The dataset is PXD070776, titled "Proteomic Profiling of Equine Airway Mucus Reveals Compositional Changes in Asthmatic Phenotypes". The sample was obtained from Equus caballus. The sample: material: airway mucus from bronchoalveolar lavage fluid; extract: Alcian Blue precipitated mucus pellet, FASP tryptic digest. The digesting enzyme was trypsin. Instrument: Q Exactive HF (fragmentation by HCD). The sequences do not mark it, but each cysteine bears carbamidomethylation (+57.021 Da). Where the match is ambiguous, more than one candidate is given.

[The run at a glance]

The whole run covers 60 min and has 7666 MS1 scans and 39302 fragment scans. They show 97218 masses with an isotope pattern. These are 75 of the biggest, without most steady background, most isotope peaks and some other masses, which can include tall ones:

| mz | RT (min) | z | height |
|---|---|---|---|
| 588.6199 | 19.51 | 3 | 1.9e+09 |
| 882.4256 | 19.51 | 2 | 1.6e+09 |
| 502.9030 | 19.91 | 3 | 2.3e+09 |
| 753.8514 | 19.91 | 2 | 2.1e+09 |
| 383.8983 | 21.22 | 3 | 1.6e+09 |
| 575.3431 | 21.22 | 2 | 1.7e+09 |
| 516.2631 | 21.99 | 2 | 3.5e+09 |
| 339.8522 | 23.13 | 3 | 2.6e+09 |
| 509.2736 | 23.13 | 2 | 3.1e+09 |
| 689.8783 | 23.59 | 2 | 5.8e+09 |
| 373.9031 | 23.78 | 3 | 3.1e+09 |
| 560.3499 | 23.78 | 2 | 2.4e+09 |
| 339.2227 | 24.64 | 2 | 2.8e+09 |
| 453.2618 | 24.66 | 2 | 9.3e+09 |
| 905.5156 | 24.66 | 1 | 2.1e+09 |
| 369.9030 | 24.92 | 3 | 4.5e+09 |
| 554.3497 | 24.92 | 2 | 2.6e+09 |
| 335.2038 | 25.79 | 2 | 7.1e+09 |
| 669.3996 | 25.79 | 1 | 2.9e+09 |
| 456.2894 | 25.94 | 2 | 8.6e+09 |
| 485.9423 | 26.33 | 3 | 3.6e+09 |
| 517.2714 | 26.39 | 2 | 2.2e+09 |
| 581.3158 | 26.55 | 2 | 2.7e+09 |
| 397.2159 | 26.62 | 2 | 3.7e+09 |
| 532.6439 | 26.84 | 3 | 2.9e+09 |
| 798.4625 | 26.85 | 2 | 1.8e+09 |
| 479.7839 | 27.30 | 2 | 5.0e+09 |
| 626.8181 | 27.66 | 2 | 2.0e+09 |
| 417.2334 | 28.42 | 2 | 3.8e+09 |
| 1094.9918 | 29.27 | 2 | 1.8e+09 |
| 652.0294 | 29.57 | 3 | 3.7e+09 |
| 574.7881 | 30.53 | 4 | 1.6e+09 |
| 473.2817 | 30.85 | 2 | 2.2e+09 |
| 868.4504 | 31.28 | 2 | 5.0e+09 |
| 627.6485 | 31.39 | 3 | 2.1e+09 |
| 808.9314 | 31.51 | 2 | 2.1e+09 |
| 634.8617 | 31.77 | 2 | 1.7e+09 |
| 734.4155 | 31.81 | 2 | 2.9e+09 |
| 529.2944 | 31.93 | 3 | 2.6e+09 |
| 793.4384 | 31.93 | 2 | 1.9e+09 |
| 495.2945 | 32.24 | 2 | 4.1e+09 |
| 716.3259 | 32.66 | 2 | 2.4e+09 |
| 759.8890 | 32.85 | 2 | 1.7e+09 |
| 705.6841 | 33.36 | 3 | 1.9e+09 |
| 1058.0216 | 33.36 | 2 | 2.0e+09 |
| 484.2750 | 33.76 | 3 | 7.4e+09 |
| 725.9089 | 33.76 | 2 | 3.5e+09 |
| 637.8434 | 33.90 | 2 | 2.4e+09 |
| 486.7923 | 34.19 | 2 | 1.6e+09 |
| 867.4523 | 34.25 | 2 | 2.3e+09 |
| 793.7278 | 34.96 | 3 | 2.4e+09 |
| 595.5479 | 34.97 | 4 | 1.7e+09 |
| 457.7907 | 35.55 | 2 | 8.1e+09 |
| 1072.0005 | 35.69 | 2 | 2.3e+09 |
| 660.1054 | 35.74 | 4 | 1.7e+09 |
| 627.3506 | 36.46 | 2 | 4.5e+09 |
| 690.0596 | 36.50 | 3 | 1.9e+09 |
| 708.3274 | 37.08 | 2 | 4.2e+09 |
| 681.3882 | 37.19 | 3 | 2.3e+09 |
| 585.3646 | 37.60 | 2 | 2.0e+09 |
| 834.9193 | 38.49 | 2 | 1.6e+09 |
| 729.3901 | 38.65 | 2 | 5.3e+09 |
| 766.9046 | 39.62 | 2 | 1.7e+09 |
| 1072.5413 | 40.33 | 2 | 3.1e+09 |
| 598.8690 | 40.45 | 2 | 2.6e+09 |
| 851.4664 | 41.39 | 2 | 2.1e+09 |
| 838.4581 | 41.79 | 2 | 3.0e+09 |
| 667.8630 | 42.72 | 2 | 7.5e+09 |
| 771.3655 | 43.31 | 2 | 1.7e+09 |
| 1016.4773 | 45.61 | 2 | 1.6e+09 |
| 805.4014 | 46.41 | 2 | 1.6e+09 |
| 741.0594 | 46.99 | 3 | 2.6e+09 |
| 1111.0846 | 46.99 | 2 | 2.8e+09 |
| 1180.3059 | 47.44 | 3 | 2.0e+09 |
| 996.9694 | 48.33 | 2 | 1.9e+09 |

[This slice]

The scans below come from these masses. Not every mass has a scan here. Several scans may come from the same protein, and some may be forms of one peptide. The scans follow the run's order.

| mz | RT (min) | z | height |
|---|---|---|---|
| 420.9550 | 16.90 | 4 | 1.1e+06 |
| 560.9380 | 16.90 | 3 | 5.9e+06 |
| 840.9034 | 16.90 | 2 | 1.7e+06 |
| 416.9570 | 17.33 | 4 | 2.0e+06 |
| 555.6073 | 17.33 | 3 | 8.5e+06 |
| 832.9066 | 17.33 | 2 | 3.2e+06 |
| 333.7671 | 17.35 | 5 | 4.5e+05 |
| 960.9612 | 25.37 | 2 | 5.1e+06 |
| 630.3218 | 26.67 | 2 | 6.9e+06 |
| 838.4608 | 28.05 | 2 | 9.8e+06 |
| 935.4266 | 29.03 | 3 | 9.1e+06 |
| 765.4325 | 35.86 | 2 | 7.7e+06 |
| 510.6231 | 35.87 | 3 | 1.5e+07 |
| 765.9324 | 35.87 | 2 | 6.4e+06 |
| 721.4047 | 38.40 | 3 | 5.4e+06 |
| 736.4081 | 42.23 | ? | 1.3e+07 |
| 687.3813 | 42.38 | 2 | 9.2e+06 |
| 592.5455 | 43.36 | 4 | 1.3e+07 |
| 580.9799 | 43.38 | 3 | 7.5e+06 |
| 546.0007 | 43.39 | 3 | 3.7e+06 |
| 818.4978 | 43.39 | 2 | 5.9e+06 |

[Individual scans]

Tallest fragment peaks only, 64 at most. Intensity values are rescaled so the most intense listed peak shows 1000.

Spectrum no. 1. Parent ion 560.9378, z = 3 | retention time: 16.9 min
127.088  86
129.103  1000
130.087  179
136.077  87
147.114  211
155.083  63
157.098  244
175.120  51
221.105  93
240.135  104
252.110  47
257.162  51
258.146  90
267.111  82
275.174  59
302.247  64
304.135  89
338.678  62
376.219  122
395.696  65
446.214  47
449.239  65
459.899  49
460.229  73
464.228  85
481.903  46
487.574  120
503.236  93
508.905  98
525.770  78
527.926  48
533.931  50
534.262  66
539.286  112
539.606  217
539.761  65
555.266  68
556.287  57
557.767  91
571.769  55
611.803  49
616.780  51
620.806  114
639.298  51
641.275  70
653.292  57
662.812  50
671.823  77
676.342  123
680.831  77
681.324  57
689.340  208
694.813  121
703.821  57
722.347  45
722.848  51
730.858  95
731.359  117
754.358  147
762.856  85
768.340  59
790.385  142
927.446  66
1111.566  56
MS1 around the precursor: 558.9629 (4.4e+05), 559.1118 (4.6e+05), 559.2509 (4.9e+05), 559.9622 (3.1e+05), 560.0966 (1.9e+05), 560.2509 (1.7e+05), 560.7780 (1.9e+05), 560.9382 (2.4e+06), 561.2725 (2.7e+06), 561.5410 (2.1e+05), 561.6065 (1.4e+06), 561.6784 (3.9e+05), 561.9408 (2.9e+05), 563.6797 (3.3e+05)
Hits:
1) GVM(+15.99)HEALHNHYTQK (near certain, 99%)
From: Immunoglobulin gamma 1 heavy chain constant region (IGHC1, Q95M34)
Labelled peaks:
127.088  86 (?)
129.103  1000 (a2)
130.087  179 (y1-NH3)
136.077  87 (immonium Y)
147.114  211 (y1)
155.083  63 (?)
157.098  244 (b2)
175.120  51 (?)
221.105  93 (b4^2+)
240.135  104 (b3-CH4SO)
252.110  47 (HN internal)
257.162  51 (y2-H2O)
258.146  90 (y2-NH3)
267.111  82 (HE internal)
275.174  59 (y2)
302.247  64 (?)
304.135  89 (b3)
338.678  62 (y5^2+)
376.219  122 (y3)
395.696  65 (y6^2+)
446.214  47 (b8^2+)
449.239  65 (?)
459.899  49 (y11^3+)
460.229  73 (y11^3+ M+1)
464.228  85 (y7^2+)
481.903  46 (?)
487.574  120 (?)
503.236  93 (b9^2+)
508.905  98 (y12^3+)
525.770  78 (?)
527.926  48 (?)
533.931  50 (?)
534.262  66 (?)
539.286  112 (y4)
539.606  217 (prec-CH4SO^3+)
539.761  65 (?)
555.266  68 (prec-NH3^3+)
556.287  57 (y9^2+)
557.767  91 (?)
571.769  55 (b10^2+)
611.803  49 (y10-H2O^2+)
616.780  51 (?)
620.806  114 (y10^2+)
639.298  51 (?)
641.275  70 (b6)
653.292  57 (b11^2+)
662.812  50 (?)
671.823  77 (?)
676.342  123 (y5)
680.831  77 (y11-NH3^2+)
681.324  57 (?)
689.340  208 (y11^2+)
694.813  121 (b12-H2O^2+)
703.821  57 (b12^2+)
722.347  45 (?)
722.848  51 (?)
730.858  95 (y12-CH4SO^2+)
731.359  117 (y12-CH4SO^2+ M+1)
754.358  147 (b7)
762.856  85 (y12^2+)
768.340  59 (?)
790.385  142 (y6)
927.446  66 (y7)
1111.566  56 (y9)

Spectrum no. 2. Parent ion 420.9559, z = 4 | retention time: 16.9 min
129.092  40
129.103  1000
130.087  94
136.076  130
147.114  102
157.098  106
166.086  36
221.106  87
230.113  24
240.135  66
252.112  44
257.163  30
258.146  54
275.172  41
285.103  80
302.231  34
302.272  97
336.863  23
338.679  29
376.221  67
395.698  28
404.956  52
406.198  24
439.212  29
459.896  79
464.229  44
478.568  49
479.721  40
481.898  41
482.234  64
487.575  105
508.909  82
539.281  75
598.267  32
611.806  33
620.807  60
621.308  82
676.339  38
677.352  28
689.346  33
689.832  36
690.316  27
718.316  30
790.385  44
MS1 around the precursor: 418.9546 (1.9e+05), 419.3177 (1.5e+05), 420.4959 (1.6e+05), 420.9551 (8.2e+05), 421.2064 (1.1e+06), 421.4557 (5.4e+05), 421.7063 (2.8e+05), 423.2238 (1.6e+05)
The same neutral mass as scan 1, in a different charge state and at about the same time. Shared peaks include that scan's y5^2+, y6, y6^2+, y7^2+, y10^2+, y11^2+, y11^3+ and y12^3+.
Hits:
1) GVM(+15.99)HEALHNHYTQK (near certain, 99%)
From: Immunoglobulin gamma 1 heavy chain constant region (IGHC1, Q95M34)
Labelled peaks:
129.092  40 (?)
129.103  1000 (a2)
130.087  94 (y1-NH3)
136.076  130 (immonium Y)
147.114  102 (y1)
157.098  106 (b2)
166.086  36 (?)
221.106  87 (?)
230.113  24 (TQ internal)
240.135  66 (b3-CH4SO)
252.112  44 (HN internal)
257.163  30 (y2-H2O)
258.146  54 (y2-NH3)
275.172  41 (y2)
285.103  80 (M(+15.99)H internal)
302.231  34 (?)
302.272  97 (?)
336.863  23 (?)
338.679  29 (y5^2+)
376.221  67 (y3)
395.698  28 (y6^2+)
404.956  52 (prec-CH4SO^4+)
406.198  24 (?)
439.212  29 (?)
459.896  79 (y11^3+)
464.229  44 (y7^2+)
478.568  49 (?)
479.721  40 (?)
481.898  41 (?)
482.234  64 (?)
487.575  105 (?)
508.909  82 (y12^3+)
539.281  75 (y4)
598.267  32 (?)
611.806  33 (y10-H2O^2+)
620.807  60 (y10^2+)
621.308  82 (y10^2+ M+1)
676.339  38 (y5)
677.352  28 (?)
689.346  33 (y11^2+)
689.832  36 (?)
690.316  27 (?)
718.316  30 (?)
790.385  44 (y6)

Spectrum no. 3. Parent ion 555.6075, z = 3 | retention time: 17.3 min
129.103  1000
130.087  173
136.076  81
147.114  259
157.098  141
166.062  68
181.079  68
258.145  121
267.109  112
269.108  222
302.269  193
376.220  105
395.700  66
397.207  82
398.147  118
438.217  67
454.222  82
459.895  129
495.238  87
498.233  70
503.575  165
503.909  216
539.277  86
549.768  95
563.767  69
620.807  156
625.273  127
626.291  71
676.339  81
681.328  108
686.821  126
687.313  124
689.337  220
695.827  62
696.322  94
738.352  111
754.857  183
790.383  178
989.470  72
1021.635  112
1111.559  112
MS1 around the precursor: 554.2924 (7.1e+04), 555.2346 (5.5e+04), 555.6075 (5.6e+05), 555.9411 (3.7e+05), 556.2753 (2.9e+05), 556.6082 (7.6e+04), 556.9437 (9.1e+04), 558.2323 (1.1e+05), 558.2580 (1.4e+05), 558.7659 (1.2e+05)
Relative to scan 1, the neutral mass is about 15.99 Da lighter. Recurring here: scan 1's y4, y5, y6, y6^2+, y9, y10^2+, y11^2+ and y11^3+. Moved by the same mass, divided by the ion's charge: that scan's b6 to 625.273, b7 to 738.352, b8^2+ to 438.217, b9^2+ to 495.238, b10^2+ to 563.767.
Hits:
1) GVMHEALHNHYTQK (near certain, 99%)
From: Immunoglobulin gamma 1 heavy chain constant region (IGHC1, Q95M34)
Labelled peaks:
129.103  1000 (a2)
130.087  173 (y1-NH3)
136.076  81 (immonium Y)
147.114  259 (y1)
157.098  141 (b2)
166.062  68 (?)
181.079  68 (?)
258.145  121 (y2-NH3)
267.109  112 (HE internal)
269.108  222 (MH internal)
302.269  193 (?)
376.220  105 (y3)
395.700  66 (y6^2+)
397.207  82 (?)
398.147  118 (MHE internal)
438.217  67 (b8^2+)
454.222  82 (?)
459.895  129 (y11^3+)
495.238  87 (b9^2+)
498.233  70 (?)
503.575  165 (y12^3+)
503.909  216 (y12^3+ M+1)
539.277  86 (y4)
549.768  95 (?)
563.767  69 (b10^2+)
620.807  156 (y10^2+)
625.273  127 (b6)
626.291  71 (?)
676.339  81 (y5)
681.328  108 (?)
686.821  126 (b12-H2O^2+)
687.313  124 (b12-NH3^2+)
689.337  220 (y11^2+)
695.827  62 (b12^2+)
696.322  94 (b12^2+ M+1)
738.352  111 (b7)
754.857  183 (y12^2+)
790.383  178 (y6)
989.470  72 (b9)
1021.635  112 (?)
1111.559  112 (y9)

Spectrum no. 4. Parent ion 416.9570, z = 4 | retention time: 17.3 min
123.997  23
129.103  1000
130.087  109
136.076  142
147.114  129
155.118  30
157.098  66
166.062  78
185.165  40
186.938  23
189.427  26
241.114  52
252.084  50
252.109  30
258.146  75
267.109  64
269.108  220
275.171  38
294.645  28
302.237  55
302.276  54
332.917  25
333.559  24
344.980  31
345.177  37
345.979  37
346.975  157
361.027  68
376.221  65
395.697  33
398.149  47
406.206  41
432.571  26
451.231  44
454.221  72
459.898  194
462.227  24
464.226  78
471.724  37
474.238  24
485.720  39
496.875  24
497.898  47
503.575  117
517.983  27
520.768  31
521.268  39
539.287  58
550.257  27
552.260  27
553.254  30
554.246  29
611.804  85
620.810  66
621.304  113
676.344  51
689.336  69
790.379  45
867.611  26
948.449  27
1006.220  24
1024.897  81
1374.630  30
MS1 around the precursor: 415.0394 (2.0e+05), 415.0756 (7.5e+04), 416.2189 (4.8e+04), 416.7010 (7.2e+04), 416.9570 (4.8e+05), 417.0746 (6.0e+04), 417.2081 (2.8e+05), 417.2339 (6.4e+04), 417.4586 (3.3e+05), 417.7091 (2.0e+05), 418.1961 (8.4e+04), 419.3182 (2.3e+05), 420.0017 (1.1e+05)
Same neutral mass as scan 3, in a different charge state and at about the same time. Shared peaks include that scan's y4, y5, y6, y6^2+, y10^2+, y11^2+, y11^3+ and y12^3+.
Hits:
1) GVMHEALHNHYTQK (near certain, 99%)
From: Immunoglobulin gamma 1 heavy chain constant region (IGHC1, Q95M34)
Labelled peaks:
123.997  23 (?)
129.103  1000 (a2)
130.087  109 (y1-NH3)
136.076  142 (immonium Y)
147.114  129 (y1)
155.118  30 (?)
157.098  66 (b2)
166.062  78 (?)
185.165  40 (?)
186.938  23 (?)
189.427  26 (?)
241.114  52 (MH-CO internal)
252.084  50 (?)
252.109  30 (HN internal)
258.146  75 (y2-NH3)
267.109  64 (HE internal)
269.108  220 (MH internal)
275.171  38 (y2)
294.645  28 (?)
302.237  55 (?)
302.276  54 (?)
332.917  25 (?)
333.559  24 (?)
344.980  31 (?)
345.177  37 (?)
345.979  37 (?)
346.975  157 (?)
361.027  68 (?)
376.221  65 (y3)
395.697  33 (y6^2+)
398.149  47 (MHE internal)
406.206  41 (?)
432.571  26 (?)
451.231  44 (HEAL internal)
454.221  72 (?)
459.898  194 (y11^3+)
462.227  24 (?)
464.226  78 (y7^2+)
471.724  37 (?)
474.238  24 (?)
485.720  39 (?)
496.875  24 (?)
497.898  47 (?)
503.575  117 (y12^3+)
517.983  27 (?)
520.768  31 (y8^2+)
521.268  39 (y4-H2O)
539.287  58 (y4)
550.257  27 (?)
552.260  27 (?)
553.254  30 (?)
554.246  29 (b5)
611.804  85 (y10-H2O^2+)
620.810  66 (y10^2+)
621.304  113 (?)
676.344  51 (y5)
689.336  69 (y11^2+)
790.379  45 (y6)
867.611  26 (?)
948.449  27 (?)
1006.220  24 (?)
1024.897  81 (?)
1374.630  30 (?)

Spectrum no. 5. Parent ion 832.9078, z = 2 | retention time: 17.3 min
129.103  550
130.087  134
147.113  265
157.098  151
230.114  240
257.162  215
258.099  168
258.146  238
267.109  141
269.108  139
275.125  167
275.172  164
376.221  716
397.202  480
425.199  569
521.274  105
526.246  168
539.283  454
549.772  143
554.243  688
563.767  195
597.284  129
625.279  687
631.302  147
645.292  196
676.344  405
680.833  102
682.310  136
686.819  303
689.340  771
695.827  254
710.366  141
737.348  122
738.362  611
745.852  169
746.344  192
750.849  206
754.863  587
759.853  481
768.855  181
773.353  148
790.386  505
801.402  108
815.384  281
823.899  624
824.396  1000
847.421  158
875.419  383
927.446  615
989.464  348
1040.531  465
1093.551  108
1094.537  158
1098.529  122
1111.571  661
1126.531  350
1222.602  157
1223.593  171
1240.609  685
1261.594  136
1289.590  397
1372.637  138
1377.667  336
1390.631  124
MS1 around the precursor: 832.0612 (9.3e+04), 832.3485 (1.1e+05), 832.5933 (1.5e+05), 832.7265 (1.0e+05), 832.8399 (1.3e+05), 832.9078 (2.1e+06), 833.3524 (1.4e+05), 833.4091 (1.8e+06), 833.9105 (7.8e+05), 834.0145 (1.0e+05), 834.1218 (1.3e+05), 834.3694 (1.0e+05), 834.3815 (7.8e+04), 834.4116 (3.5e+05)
The same neutral mass as scan 3, at another charge and at about the same time. Recurring here: scan 3's y1, y3, y4, y5, y6, y9, y11^2+ and y12^2+.
Hits:
1) GVMHEALHNHYTQK (near certain, 99%)
From: Immunoglobulin gamma 1 heavy chain constant region (IGHC1, Q95M34)
Labelled peaks:
129.103  550 (a2)
130.087  134 (y1-NH3)
147.113  265 (y1)
157.098  151 (b2)
230.114  240 (TQ internal)
257.162  215 (y2-H2O)
258.099  168 (?)
258.146  238 (y2-NH3)
267.109  141 (HE internal)
269.108  139 (MH internal)
275.125  167 (?)
275.172  164 (y2)
376.221  716 (y3)
397.202  480 (a4)
425.199  569 (b4)
521.274  105 (y4-H2O)
526.246  168 (a5)
539.283  454 (y4)
549.772  143 (?)
554.243  688 (b5)
563.767  195 (b10^2+)
597.284  129 (a6)
625.279  687 (b6)
631.302  147 (?)
645.292  196 (b11^2+)
676.344  405 (y5)
680.833  102 (y11-NH3^2+)
682.310  136 (?)
686.819  303 (b12-H2O^2+)
689.340  771 (y11^2+)
695.827  254 (b12^2+)
710.366  141 (a7)
737.348  122 (?)
738.362  611 (b7)
745.852  169 (y12-H2O^2+)
746.344  192 (y12-NH3^2+)
750.849  206 (b13-H2O^2+)
754.863  587 (y12^2+)
759.853  481 (b13^2+)
768.855  181 (?)
773.353  148 (y6-NH3)
790.386  505 (y6)
801.402  108 (?)
815.384  281 (?)
823.899  624 (prec-H2O^2+)
824.396  1000 (prec-NH3^2+)
847.421  158 (?)
875.419  383 (b8)
927.446  615 (y7)
989.464  348 (b9)
1040.531  465 (y8)
1093.551  108 (y9-H2O)
1094.537  158 (y9-NH3)
1098.529  122 (a10)
1111.571  661 (y9)
1126.531  350 (b10)
1222.602  157 (y10-H2O)
1223.593  171 (y10-NH3)
1240.609  685 (y10)
1261.594  136 (a11)
1289.590  397 (b11)
1372.637  138 (b12-H2O)
1377.667  336 (y11)
1390.631  124 (b12)

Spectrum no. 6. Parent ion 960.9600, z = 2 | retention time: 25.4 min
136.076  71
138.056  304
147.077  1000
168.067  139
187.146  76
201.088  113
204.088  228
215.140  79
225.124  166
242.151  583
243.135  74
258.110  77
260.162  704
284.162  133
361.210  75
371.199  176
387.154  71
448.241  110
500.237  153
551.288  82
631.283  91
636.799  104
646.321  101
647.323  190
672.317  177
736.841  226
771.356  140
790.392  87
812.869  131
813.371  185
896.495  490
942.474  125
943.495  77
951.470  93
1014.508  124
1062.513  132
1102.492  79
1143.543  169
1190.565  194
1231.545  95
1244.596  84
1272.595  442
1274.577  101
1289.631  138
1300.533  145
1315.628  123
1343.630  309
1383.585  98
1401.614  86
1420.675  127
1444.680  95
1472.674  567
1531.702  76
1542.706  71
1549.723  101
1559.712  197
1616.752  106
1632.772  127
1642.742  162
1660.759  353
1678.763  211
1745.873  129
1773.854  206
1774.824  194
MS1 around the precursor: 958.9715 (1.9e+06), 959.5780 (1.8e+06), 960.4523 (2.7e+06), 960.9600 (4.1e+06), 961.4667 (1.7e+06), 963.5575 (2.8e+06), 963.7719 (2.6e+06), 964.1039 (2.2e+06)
Hits: unassigned

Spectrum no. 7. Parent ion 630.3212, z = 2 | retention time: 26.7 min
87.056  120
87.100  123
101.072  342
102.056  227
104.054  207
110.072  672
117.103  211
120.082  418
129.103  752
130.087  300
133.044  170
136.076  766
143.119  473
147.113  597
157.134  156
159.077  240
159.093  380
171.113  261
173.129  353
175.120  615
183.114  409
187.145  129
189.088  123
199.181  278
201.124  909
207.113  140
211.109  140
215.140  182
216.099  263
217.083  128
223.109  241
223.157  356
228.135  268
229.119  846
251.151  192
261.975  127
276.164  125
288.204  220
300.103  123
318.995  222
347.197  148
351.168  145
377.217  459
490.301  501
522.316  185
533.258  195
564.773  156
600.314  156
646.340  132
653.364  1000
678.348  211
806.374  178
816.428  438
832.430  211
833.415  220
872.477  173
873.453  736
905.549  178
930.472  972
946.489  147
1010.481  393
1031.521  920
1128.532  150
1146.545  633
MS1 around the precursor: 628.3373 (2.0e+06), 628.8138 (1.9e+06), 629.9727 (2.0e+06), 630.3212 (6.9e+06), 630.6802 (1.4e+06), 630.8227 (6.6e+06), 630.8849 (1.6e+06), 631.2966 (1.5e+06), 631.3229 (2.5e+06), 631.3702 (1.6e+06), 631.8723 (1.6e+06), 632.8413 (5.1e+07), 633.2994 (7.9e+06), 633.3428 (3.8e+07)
Hits:
1) LDTGGYYITTR (near certain, 99%)
From: Tyrosine-protein kinase (FGR, F7CK20)
Labelled peaks:
87.056  120 (?)
87.100  123 (?)
101.072  342 (?)
102.056  227 (?)
104.054  207 (?)
110.072  672 (?)
117.103  211 (?)
120.082  418 (?)
129.103  752 (?)
130.087  300 (?)
133.044  170 (?)
136.076  766 (immonium Y)
143.119  473 (?)
147.113  597 (?)
157.134  156 (?)
159.077  240 (TG internal)
159.093  380 (?)
171.113  261 (?)
173.129  353 (?)
175.120  615 (y1)
183.114  409 (?)
187.145  129 (IT-CO internal)
189.088  123 (DT-CO internal)
199.181  278 (?)
201.124  909 (a2)
207.113  140 (?)
211.109  140 (b2-H2O)
215.140  182 (IT internal)
216.099  263 (TGG internal)
217.083  128 (DT internal)
223.109  241 (?)
223.157  356 (?)
228.135  268 (?)
229.119  846 (b2)
251.151  192 (?)
261.975  127 (?)
276.164  125 (y2)
288.204  220 (?)
300.103  123 (?)
318.995  222 (?)
347.197  148 (?)
351.168  145 (?)
377.217  459 (y3)
490.301  501 (y4)
522.316  185 (?)
533.258  195 (?)
564.773  156 (y10-H2O^2+)
600.314  156 (?)
646.340  132 (?)
653.364  1000 (y5)
678.348  211 (?)
806.374  178 (?)
816.428  438 (y6)
832.430  211 (?)
833.415  220 (?)
872.477  173 (?)
873.453  736 (y7)
905.549  178 (?)
930.472  972 (y8)
946.489  147 (?)
1010.481  393 (?)
1031.521  920 (y9)
1128.532  150 (y10-H2O)
1146.545  633 (y10)
Another precursor seems to contribute: VAWVSHDSTVCLADAEK, charge 3, m/z 629.97; its peaks: y1 147.113, b2 171.113, y3 347.197, y5 533.258, y6 646.340, y7 806.374

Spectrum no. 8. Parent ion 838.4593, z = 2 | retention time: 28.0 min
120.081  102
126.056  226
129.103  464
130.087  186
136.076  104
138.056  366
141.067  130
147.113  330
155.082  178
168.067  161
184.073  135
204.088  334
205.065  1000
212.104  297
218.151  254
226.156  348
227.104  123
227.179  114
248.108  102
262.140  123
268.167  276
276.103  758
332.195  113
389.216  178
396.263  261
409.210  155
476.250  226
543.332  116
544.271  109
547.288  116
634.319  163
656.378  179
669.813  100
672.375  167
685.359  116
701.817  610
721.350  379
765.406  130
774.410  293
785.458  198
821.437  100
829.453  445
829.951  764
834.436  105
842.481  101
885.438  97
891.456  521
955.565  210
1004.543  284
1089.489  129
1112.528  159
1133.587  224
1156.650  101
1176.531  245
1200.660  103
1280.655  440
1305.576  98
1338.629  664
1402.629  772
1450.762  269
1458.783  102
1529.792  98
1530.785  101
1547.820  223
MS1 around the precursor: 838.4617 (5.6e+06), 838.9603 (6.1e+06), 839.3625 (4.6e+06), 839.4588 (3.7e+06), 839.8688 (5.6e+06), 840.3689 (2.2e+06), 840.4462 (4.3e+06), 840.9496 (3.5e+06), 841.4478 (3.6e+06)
Hits:
1) KPGIFELGISSASGNAK (near certain, 99%)
From: Complement component C8 beta chain (C8B, A0A3Q2LBD1)
Labelled peaks:
120.081  102 (immonium F)
126.056  226 (?)
129.103  464 (y1-H2O)
130.087  186 (y1-NH3)
136.076  104 (?)
138.056  366 (?)
141.067  130 (?)
147.113  330 (y1)
155.082  178 (PG internal)
168.067  161 (?)
184.073  135 (?)
204.088  334 (?)
205.065  1000 (?)
212.104  297 (?)
218.151  254 (y2)
226.156  348 (b2)
227.104  123 (?)
227.179  114 (?)
248.108  102 (?)
262.140  123 (?)
268.167  276 (PGI internal)
276.103  758 (?)
332.195  113 (y3)
389.216  178 (y4)
396.263  261 (b4)
409.210  155 (y9-NH3^2+)
476.250  226 (y5)
543.332  116 (b5)
544.271  109 (?)
547.288  116 (y6)
634.319  163 (y7)
656.378  179 (?)
669.813  100 (?)
672.375  167 (b6)
685.359  116 (?)
701.817  610 (?)
721.350  379 (y8)
765.406  130 (b16^2+)
774.410  293 (y16^2+)
785.458  198 (b7)
821.437  100 (?)
829.453  445 (prec-H2O^2+)
829.951  764 (prec-NH3^2+)
834.436  105 (y9)
842.481  101 (b8)
885.438  97 (?)
891.456  521 (y10)
955.565  210 (b9)
1004.543  284 (y11)
1089.489  129 (?)
1112.528  159 (?)
1133.587  224 (y12)
1156.650  101 (?)
1176.531  245 (?)
1200.660  103 (b12)
1280.655  440 (y13)
1305.576  98 (?)
1338.629  664 (?)
1402.629  772 (?)
1450.762  269 (y15)
1458.783  102 (?)
1529.792  98 (b16)
1530.785  101 (y16-NH3)
1547.820  223 (y16)
Another precursor seems to contribute: M(+15.99)GAPESGM(+15.99)AEYLFDK, charge 2, m/z 839.37; its peaks: b2 205.065, y2 262.140, b3 276.103, y5 685.359, y7 885.438, y10 1176.531, y11 1305.576, y12 1402.629

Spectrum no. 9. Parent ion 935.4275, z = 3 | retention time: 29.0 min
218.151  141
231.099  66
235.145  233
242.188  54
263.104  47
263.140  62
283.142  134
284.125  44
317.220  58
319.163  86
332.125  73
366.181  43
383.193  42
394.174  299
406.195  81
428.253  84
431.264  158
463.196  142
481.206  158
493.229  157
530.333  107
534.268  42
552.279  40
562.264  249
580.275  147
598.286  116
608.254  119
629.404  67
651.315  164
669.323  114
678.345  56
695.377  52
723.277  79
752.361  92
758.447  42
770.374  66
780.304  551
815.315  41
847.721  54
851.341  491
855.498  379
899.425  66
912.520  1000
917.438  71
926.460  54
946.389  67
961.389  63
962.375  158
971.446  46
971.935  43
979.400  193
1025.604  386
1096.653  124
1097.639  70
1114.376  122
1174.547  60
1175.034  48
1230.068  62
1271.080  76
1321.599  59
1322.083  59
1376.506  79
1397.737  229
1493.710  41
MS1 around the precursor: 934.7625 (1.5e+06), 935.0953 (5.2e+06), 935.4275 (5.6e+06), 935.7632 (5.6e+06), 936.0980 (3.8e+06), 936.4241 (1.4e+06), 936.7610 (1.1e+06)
Hits: none found

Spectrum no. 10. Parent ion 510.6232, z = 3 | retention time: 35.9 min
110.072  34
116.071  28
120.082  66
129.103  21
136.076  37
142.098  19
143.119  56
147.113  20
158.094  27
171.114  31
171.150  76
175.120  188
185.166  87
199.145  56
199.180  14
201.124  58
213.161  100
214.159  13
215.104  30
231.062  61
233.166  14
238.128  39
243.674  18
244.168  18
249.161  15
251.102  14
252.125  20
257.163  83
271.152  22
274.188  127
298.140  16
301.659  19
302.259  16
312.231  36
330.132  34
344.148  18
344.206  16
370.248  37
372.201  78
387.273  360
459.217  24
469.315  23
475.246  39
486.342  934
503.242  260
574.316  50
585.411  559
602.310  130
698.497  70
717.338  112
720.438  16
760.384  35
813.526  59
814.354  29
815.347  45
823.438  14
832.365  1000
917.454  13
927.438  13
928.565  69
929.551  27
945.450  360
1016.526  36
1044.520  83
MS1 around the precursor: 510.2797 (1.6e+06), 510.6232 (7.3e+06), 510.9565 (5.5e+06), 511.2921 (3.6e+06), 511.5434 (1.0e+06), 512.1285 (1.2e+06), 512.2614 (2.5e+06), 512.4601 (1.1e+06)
Hits:
1) RNTMVDDLVVLVR (near certain, 99%)
From: Complement component C8 beta chain (C8B, A0A3Q2LBD1)
Labelled peaks:
110.072  34 (?)
116.071  28 (?)
120.082  66 (?)
129.103  21 (?)
136.076  37 (?)
142.098  19 (?)
143.119  56 (?)
147.113  20 (?)
158.094  27 (y1-NH3)
171.114  31 (?)
171.150  76 (VV-CO internal)
175.120  188 (y1)
185.166  87 (LV-CO internal)
199.145  56 (VV internal)
199.180  14 (?)
201.124  58 (?)
213.161  100 (LV internal)
214.159  13 (?)
215.104  30 (VD internal)
231.062  61 (DD internal)
233.166  14 (?)
238.128  39 (?)
243.674  18 (y4^2+)
244.168  18 (?)
249.161  15 (?)
251.102  14 (?)
252.125  20 (b4^2+)
257.163  83 (y2-NH3)
271.152  22 (b2)
274.188  127 (y2)
298.140  16 (?)
301.659  19 (b5^2+)
302.259  16 (?)
312.231  36 (LVV internal)
330.132  34 (VDD internal)
344.148  18 (DDL internal)
344.206  16 (a3)
370.248  37 (y3-NH3)
372.201  78 (b3)
387.273  360 (y3)
459.217  24 (?)
469.315  23 (y4-NH3)
475.246  39 (a4)
486.342  934 (y4)
503.242  260 (b4)
574.316  50 (a5)
585.411  559 (y5)
602.310  130 (b5)
698.497  70 (y6)
717.338  112 (b6)
720.438  16 (?)
760.384  35 (?)
813.526  59 (y7)
814.354  29 (b7-H2O)
815.347  45 (b7-NH3)
823.438  14 (?)
832.365  1000 (b7)
917.454  13 (a8)
927.438  13 (b8-H2O)
928.565  69 (?)
929.551  27 (?)
945.450  360 (b8)
1016.526  36 (a9)
1044.520  83 (b9)

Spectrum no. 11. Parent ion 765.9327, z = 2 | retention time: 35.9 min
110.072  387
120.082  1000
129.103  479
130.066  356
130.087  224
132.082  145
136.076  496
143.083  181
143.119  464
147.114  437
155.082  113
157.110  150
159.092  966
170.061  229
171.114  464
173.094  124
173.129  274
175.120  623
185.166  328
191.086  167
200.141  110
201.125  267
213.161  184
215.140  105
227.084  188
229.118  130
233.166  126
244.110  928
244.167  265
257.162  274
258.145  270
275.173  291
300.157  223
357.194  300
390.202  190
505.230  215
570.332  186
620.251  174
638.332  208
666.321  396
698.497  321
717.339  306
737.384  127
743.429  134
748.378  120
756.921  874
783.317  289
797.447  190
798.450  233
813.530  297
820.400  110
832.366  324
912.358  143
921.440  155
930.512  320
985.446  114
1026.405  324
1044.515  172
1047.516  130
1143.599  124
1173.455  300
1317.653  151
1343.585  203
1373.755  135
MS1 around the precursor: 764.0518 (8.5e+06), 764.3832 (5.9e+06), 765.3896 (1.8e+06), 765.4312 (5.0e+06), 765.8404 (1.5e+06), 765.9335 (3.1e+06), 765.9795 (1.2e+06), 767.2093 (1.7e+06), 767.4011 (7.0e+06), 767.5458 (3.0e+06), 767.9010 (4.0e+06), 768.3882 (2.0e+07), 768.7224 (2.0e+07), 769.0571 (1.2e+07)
Hits:
1) RNTMVDDLVVLVR isolated at M+1 (near certain, 99%)
From: Complement component C8 beta chain (C8B, A0A3Q2LBD1)
Labelled peaks:
110.072  387 (?)
120.082  1000 (?)
129.103  479 (?)
130.066  356 (?)
130.087  224 (?)
132.082  145 (?)
136.076  496 (?)
143.083  181 (?)
143.119  464 (?)
147.114  437 (?)
155.082  113 (?)
157.110  150 (y1-H2O)
159.092  966 (?)
170.061  229 (?)
171.114  464 (?)
173.094  124 (?)
173.129  274 (?)
175.120  623 (y1)
185.166  328 (?)
191.086  167 (?)
200.141  110 (?)
201.125  267 (?)
213.161  184 (?)
215.140  105 (?)
227.084  188 (?)
229.118  130 (?)
233.166  126 (?)
244.110  928 (?)
244.167  265 (?)
257.162  274 (y2-NH3)
258.145  270 (?)
275.173  291 (?)
300.157  223 (?)
357.194  300 (?)
390.202  190 (?)
505.230  215 (?)
570.332  186 (?)
620.251  174 (?)
638.332  208 (?)
666.321  396 (?)
698.497  321 (y6)
717.339  306 (b6)
737.384  127 (?)
743.429  134 (?)
748.378  120 (?)
756.921  874 (prec-NH3^2+)
783.317  289 (?)
797.447  190 (?)
798.450  233 (?)
813.530  297 (y7)
820.400  110 (?)
832.366  324 (b7)
912.358  143 (?)
921.440  155 (?)
930.512  320 (?)
985.446  114 (?)
1026.405  324 (?)
1044.515  172 (b9)
1047.516  130 (?)
1143.599  124 (b10)
1173.455  300 (?)
1317.653  151 (?)
1343.585  203 (?)
1373.755  135 (y12)

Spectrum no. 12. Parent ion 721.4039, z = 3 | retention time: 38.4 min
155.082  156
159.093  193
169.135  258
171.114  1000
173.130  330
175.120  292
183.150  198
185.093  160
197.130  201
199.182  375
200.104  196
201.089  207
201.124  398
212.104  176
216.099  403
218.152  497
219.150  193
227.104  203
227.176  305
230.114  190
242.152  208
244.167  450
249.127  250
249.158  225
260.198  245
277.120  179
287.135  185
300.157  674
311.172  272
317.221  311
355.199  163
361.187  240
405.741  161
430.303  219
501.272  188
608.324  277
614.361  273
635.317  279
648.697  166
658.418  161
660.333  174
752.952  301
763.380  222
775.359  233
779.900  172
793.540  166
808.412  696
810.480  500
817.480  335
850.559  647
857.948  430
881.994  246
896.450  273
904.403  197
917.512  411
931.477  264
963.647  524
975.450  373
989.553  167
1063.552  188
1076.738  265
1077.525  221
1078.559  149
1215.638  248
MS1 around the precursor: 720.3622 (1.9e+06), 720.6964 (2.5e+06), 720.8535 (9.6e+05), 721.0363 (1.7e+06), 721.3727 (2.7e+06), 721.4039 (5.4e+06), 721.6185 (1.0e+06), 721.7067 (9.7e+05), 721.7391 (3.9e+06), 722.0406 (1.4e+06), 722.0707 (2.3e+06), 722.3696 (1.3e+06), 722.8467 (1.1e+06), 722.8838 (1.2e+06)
Hits:
1) ISQAEEGDQQLLGHLLLVAK (near certain, 99%)
From: Histidine triad nucleotide binding protein 2 (HINT2, F7D5N4)
Labelled peaks:
155.082  156 (?)
159.093  193 (?)
169.135  258 (?)
171.114  1000 (?)
173.130  330 (a2)
175.120  292 (?)
183.150  198 (?)
185.093  160 (?)
197.130  201 (?)
199.182  375 (?)
200.104  196 (?)
201.089  207 (?)
201.124  398 (b2)
212.104  176 (?)
216.099  403 (?)
218.152  497 (y2)
219.150  193 (?)
227.104  203 (?)
227.176  305 (?)
230.114  190 (?)
242.152  208 (?)
244.167  450 (?)
249.127  250 (?)
249.158  225 (?)
260.198  245 (?)
277.120  179 (?)
287.135  185 (SQA internal)
300.157  674 (?)
311.172  272 (b3-H2O)
317.221  311 (y3)
355.199  163 (?)
361.187  240 (?)
405.741  161 (?)
430.303  219 (y4)
501.272  188 (?)
608.324  277 (?)
614.361  273 (?)
635.317  279 (?)
648.697  166 (?)
658.418  161 (y12-NH3^2+)
660.333  174 (?)
752.952  301 (y14^2+)
763.380  222 (?)
775.359  233 (?)
779.900  172 (?)
793.540  166 (y7)
808.412  696 (?)
810.480  500 (?)
817.480  335 (y15^2+)
850.559  647 (y8)
857.948  430 (b16-H2O^2+)
881.994  246 (y16^2+)
896.450  273 (?)
904.403  197 (?)
917.512  411 (y17^2+)
931.477  264 (?)
963.647  524 (y9)
975.450  373 (?)
989.553  167 (?)
1063.552  188 (?)
1076.738  265 (y10)
1077.525  221 (?)
1078.559  149 (?)
1215.638  248 (?)

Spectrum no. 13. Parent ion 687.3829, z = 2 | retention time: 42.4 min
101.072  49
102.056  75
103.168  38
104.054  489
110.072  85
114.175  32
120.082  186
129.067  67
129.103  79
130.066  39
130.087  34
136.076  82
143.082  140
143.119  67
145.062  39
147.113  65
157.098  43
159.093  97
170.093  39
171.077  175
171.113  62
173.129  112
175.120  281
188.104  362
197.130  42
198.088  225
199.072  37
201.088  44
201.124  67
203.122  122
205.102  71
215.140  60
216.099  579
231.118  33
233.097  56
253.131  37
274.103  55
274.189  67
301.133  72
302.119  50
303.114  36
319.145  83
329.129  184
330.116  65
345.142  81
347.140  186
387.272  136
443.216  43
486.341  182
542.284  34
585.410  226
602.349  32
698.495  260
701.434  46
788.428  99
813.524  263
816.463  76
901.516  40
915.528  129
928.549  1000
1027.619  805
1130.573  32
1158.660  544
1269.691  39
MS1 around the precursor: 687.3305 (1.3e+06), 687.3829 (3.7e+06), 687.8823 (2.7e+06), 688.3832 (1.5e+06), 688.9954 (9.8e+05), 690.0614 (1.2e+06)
Against scan 10, the neutral mass is about 156.10 Da lighter. Recurring here: that scan's y1, y2, y3, y4, y5, y6 and y7. Shifted by that mass: scan 10's b3 to 216.099 (b2 here), b4 to 347.140 (b3 here).
Hits:
1) NTMVDDLVVLVR (near certain, 99%)
From: Complement component C8 beta chain (C8B, A0A3Q2LBD1)
Labelled peaks:
101.072  49 (?)
102.056  75 (?)
103.168  38 (?)
104.054  489 (immonium M)
110.072  85 (?)
114.175  32 (?)
120.082  186 (?)
129.067  67 (?)
129.103  79 (?)
130.066  39 (?)
130.087  34 (?)
136.076  82 (?)
143.082  140 (?)
143.119  67 (?)
145.062  39 (?)
147.113  65 (?)
157.098  43 (?)
159.093  97 (?)
170.093  39 (?)
171.077  175 (?)
171.113  62 (?)
173.129  112 (?)
175.120  281 (y1)
188.104  362 (a2)
197.130  42 (?)
198.088  225 (b2-H2O)
199.072  37 (b2-NH3)
201.088  44 (?)
201.124  67 (?)
203.122  122 (MV-CO internal)
205.102  71 (TM-CO internal)
215.140  60 (?)
216.099  579 (b2)
231.118  33 (MV internal)
233.097  56 (TM internal)
253.131  37 (?)
274.103  55 (?)
274.189  67 (y2)
301.133  72 (?)
302.119  50 (?)
303.114  36 (?)
319.145  83 (a3)
329.129  184 (b3-H2O)
330.116  65 (b3-NH3)
345.142  81 (?)
347.140  186 (b3)
387.272  136 (y3)
443.216  43 (VDDL internal)
486.341  182 (y4)
542.284  34 (?)
585.410  226 (y5)
602.349  32 (?)
698.495  260 (y6)
701.434  46 (?)
788.428  99 (?)
813.524  263 (y7)
816.463  76 (?)
901.516  40 (?)
915.528  129 (?)
928.549  1000 (y8)
1027.619  805 (y9)
1130.573  32 (?)
1158.660  544 (y10)
1269.691  39 (?)
Another precursor seems to contribute: SGEAIVDAALSALR, charge 2, m/z 686.88; its peaks: b2 145.062, b3 274.103, b4 345.142, y7 701.434, y8 816.463, y9 915.528

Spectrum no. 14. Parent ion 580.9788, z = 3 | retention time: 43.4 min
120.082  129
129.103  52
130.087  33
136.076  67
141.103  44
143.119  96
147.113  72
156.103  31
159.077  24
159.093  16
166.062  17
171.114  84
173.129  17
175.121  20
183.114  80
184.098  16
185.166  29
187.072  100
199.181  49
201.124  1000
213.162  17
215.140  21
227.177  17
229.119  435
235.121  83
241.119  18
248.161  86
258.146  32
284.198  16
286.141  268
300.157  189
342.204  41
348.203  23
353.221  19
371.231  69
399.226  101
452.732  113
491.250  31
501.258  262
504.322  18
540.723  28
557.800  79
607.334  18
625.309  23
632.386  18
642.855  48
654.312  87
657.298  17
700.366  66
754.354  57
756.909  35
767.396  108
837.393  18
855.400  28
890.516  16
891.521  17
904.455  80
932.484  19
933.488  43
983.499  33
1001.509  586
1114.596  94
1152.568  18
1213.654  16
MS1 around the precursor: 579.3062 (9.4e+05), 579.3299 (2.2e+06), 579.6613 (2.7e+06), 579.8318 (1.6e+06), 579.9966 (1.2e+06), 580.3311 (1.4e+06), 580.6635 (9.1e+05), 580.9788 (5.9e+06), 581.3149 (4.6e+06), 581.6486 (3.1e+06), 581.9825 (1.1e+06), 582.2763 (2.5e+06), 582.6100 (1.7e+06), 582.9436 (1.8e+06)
Hits:
1) DLLDAVLPHLYNETK (near certain, 99%)
From: Cullin associated and neddylation dissociated 1 (CAND1, F7BH96)
Labelled peaks:
120.082  129 (?)
129.103  52 (y1-H2O)
130.087  33 (y1-NH3)
136.076  67 (immonium Y)
141.103  44 (?)
143.119  96 (AV-CO internal)
147.113  72 (y1)
156.103  31 (?)
159.077  24 (DA-CO internal)
159.093  16 (?)
166.062  17 (?)
171.114  84 (AV internal)
173.129  17 (?)
175.121  20 (?)
183.114  80 (?)
184.098  16 (?)
185.166  29 (VL-CO internal)
187.072  100 (DA internal)
199.181  49 (LL-CO internal)
201.124  1000 (a2)
213.162  17 (VL internal)
215.140  21 (?)
227.177  17 (LL internal)
229.119  435 (b2)
235.121  83 (PH internal)
241.119  18 (?)
248.161  86 (y2)
258.146  32 (?)
284.198  16 (AVL internal)
286.141  268 (DAV internal)
300.157  189 (LDA internal)
342.204  41 (b3)
348.203  23 (LPH internal)
353.221  19 (?)
371.231  69 (?)
399.226  101 (LDAV internal)
452.732  113 (y7^2+)
491.250  31 (y4)
501.258  262 (y8^2+)
504.322  18 (?)
540.723  28 (?)
557.800  79 (y9^2+)
607.334  18 (y10^2+)
625.309  23 (PHLYN internal)
632.386  18 (?)
642.855  48 (y11^2+)
654.312  87 (y5)
657.298  17 (?)
700.366  66 (y12^2+)
754.354  57 (PHLYNE internal)
756.909  35 (y13^2+)
767.396  108 (y6)
837.393  18 (?)
855.400  28 (?)
890.516  16 (?)
891.521  17 (?)
904.455  80 (y7)
932.484  19 (?)
933.488  43 (?)
983.499  33 (y8-H2O)
1001.509  586 (y8)
1114.596  94 (y9)
1152.568  18 (?)
1213.654  16 (y10)

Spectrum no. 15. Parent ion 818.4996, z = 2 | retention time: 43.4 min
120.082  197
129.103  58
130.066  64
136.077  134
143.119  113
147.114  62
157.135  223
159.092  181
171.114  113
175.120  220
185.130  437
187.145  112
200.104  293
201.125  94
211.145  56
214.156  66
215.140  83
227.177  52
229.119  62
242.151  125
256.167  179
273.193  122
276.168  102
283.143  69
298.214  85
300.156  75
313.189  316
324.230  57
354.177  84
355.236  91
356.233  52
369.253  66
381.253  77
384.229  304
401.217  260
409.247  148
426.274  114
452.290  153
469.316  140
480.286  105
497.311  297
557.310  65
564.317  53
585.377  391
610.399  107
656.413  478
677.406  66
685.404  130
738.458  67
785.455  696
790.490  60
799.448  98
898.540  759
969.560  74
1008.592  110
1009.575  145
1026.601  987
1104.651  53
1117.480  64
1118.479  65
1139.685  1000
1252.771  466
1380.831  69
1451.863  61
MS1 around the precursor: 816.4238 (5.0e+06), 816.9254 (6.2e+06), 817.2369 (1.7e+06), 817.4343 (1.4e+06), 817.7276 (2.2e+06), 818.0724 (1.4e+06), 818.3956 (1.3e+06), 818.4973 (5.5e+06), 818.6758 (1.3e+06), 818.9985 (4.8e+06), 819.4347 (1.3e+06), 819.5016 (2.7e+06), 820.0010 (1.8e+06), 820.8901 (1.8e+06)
Hits:
1) ALAQLLQLEAPLVTR (near certain, 99%)
From: Complement component C1q receptor (CD93, F6TH29)
Labelled peaks:
120.082  197 (?)
129.103  58 (?)
130.066  64 (?)
136.077  134 (?)
143.119  113 (?)
147.114  62 (?)
157.135  223 (a2)
159.092  181 (?)
171.114  113 (?)
175.120  220 (y1)
185.130  437 (b2)
187.145  112 (?)
200.104  293 (AQ internal)
201.125  94 (VT internal)
211.145  56 (PL internal)
214.156  66 (QL-CO internal)
215.140  83 (?)
227.177  52 (LL internal)
229.119  62 (?)
242.151  125 (QL internal)
256.167  179 (b3)
273.193  122 (?)
276.168  102 (y2)
283.143  69 (?)
298.214  85 (?)
300.156  75 (?)
313.189  316 (LAQ internal)
324.230  57 (?)
354.177  84 (?)
355.236  91 (QLL internal)
356.233  52 (a4)
369.253  66 (?)
381.253  77 (APLV internal)
384.229  304 (b4)
401.217  260 (?)
409.247  148 (?)
426.274  114 (LAQL internal)
452.290  153 (?)
469.316  140 (a5)
480.286  105 (b5-NH3)
497.311  297 (b5)
557.310  65 (?)
564.317  53 (?)
585.377  391 (y5)
610.399  107 (b6)
656.413  478 (y6)
677.406  66 (?)
685.404  130 (?)
738.458  67 (b7)
785.455  696 (y7)
790.490  60 (?)
799.448  98 (?)
898.540  759 (y8)
969.560  74 (?)
1008.592  110 (y9-H2O)
1009.575  145 (y9-NH3)
1026.601  987 (y9)
1104.651  53 (?)
1117.480  64 (?)
1118.479  65 (?)
1139.685  1000 (y10)
1252.771  466 (y11)
1380.831  69 (y12)
1451.863  61 (y13)

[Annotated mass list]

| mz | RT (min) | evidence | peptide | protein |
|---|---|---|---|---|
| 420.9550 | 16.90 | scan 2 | GVM(+15.99)HEALHNHYTQK | IGHC1 |
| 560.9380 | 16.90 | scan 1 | GVM(+15.99)HEALHNHYTQK | IGHC1 |
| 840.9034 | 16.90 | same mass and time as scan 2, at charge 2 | GVM(+15.99)HEALHNHYTQK | IGHC1 |
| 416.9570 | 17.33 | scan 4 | GVMHEALHNHYTQK | IGHC1 |
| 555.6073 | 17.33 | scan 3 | GVMHEALHNHYTQK | IGHC1 |
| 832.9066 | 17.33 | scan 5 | GVMHEALHNHYTQK | IGHC1 |
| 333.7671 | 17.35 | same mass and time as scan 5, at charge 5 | GVMHEALHNHYTQK | IGHC1 |
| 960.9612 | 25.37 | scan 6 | unassigned | - |
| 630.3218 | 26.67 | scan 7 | LDTGGYYITTR | FGR |
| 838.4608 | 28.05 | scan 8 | KPGIFELGISSASGNAK | C8B |
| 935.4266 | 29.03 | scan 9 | unassigned | - |
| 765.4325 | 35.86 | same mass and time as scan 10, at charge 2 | RNTMVDDLVVLVR | C8B |
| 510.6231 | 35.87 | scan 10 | RNTMVDDLVVLVR | C8B |
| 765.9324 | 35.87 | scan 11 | RNTMVDDLVVLVR isolated at M+1 | C8B |
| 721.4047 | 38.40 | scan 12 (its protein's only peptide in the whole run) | ISQAEEGDQQLLGHLLLVAK | HINT2 (rests on one peptide) |
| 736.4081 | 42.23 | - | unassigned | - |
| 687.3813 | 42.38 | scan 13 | NTMVDDLVVLVR | C8B |
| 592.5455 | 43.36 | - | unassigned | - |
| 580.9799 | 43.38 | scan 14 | DLLDAVLPHLYNETK | CAND1 |
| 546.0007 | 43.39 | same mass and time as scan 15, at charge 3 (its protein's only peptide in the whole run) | ALAQLLQLEAPLVTR | CD93 (rests on one peptide) |
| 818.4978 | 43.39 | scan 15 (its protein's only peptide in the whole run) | ALAQLLQLEAPLVTR | CD93 (rests on one peptide) |

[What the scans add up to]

- Scans 8, 10, 11 and 13: 3 peptides of Complement component C8 beta chain (C8B, A0A3Q2LBD1). These scans cover residues 260-276 and 416-428 of its 590 residues.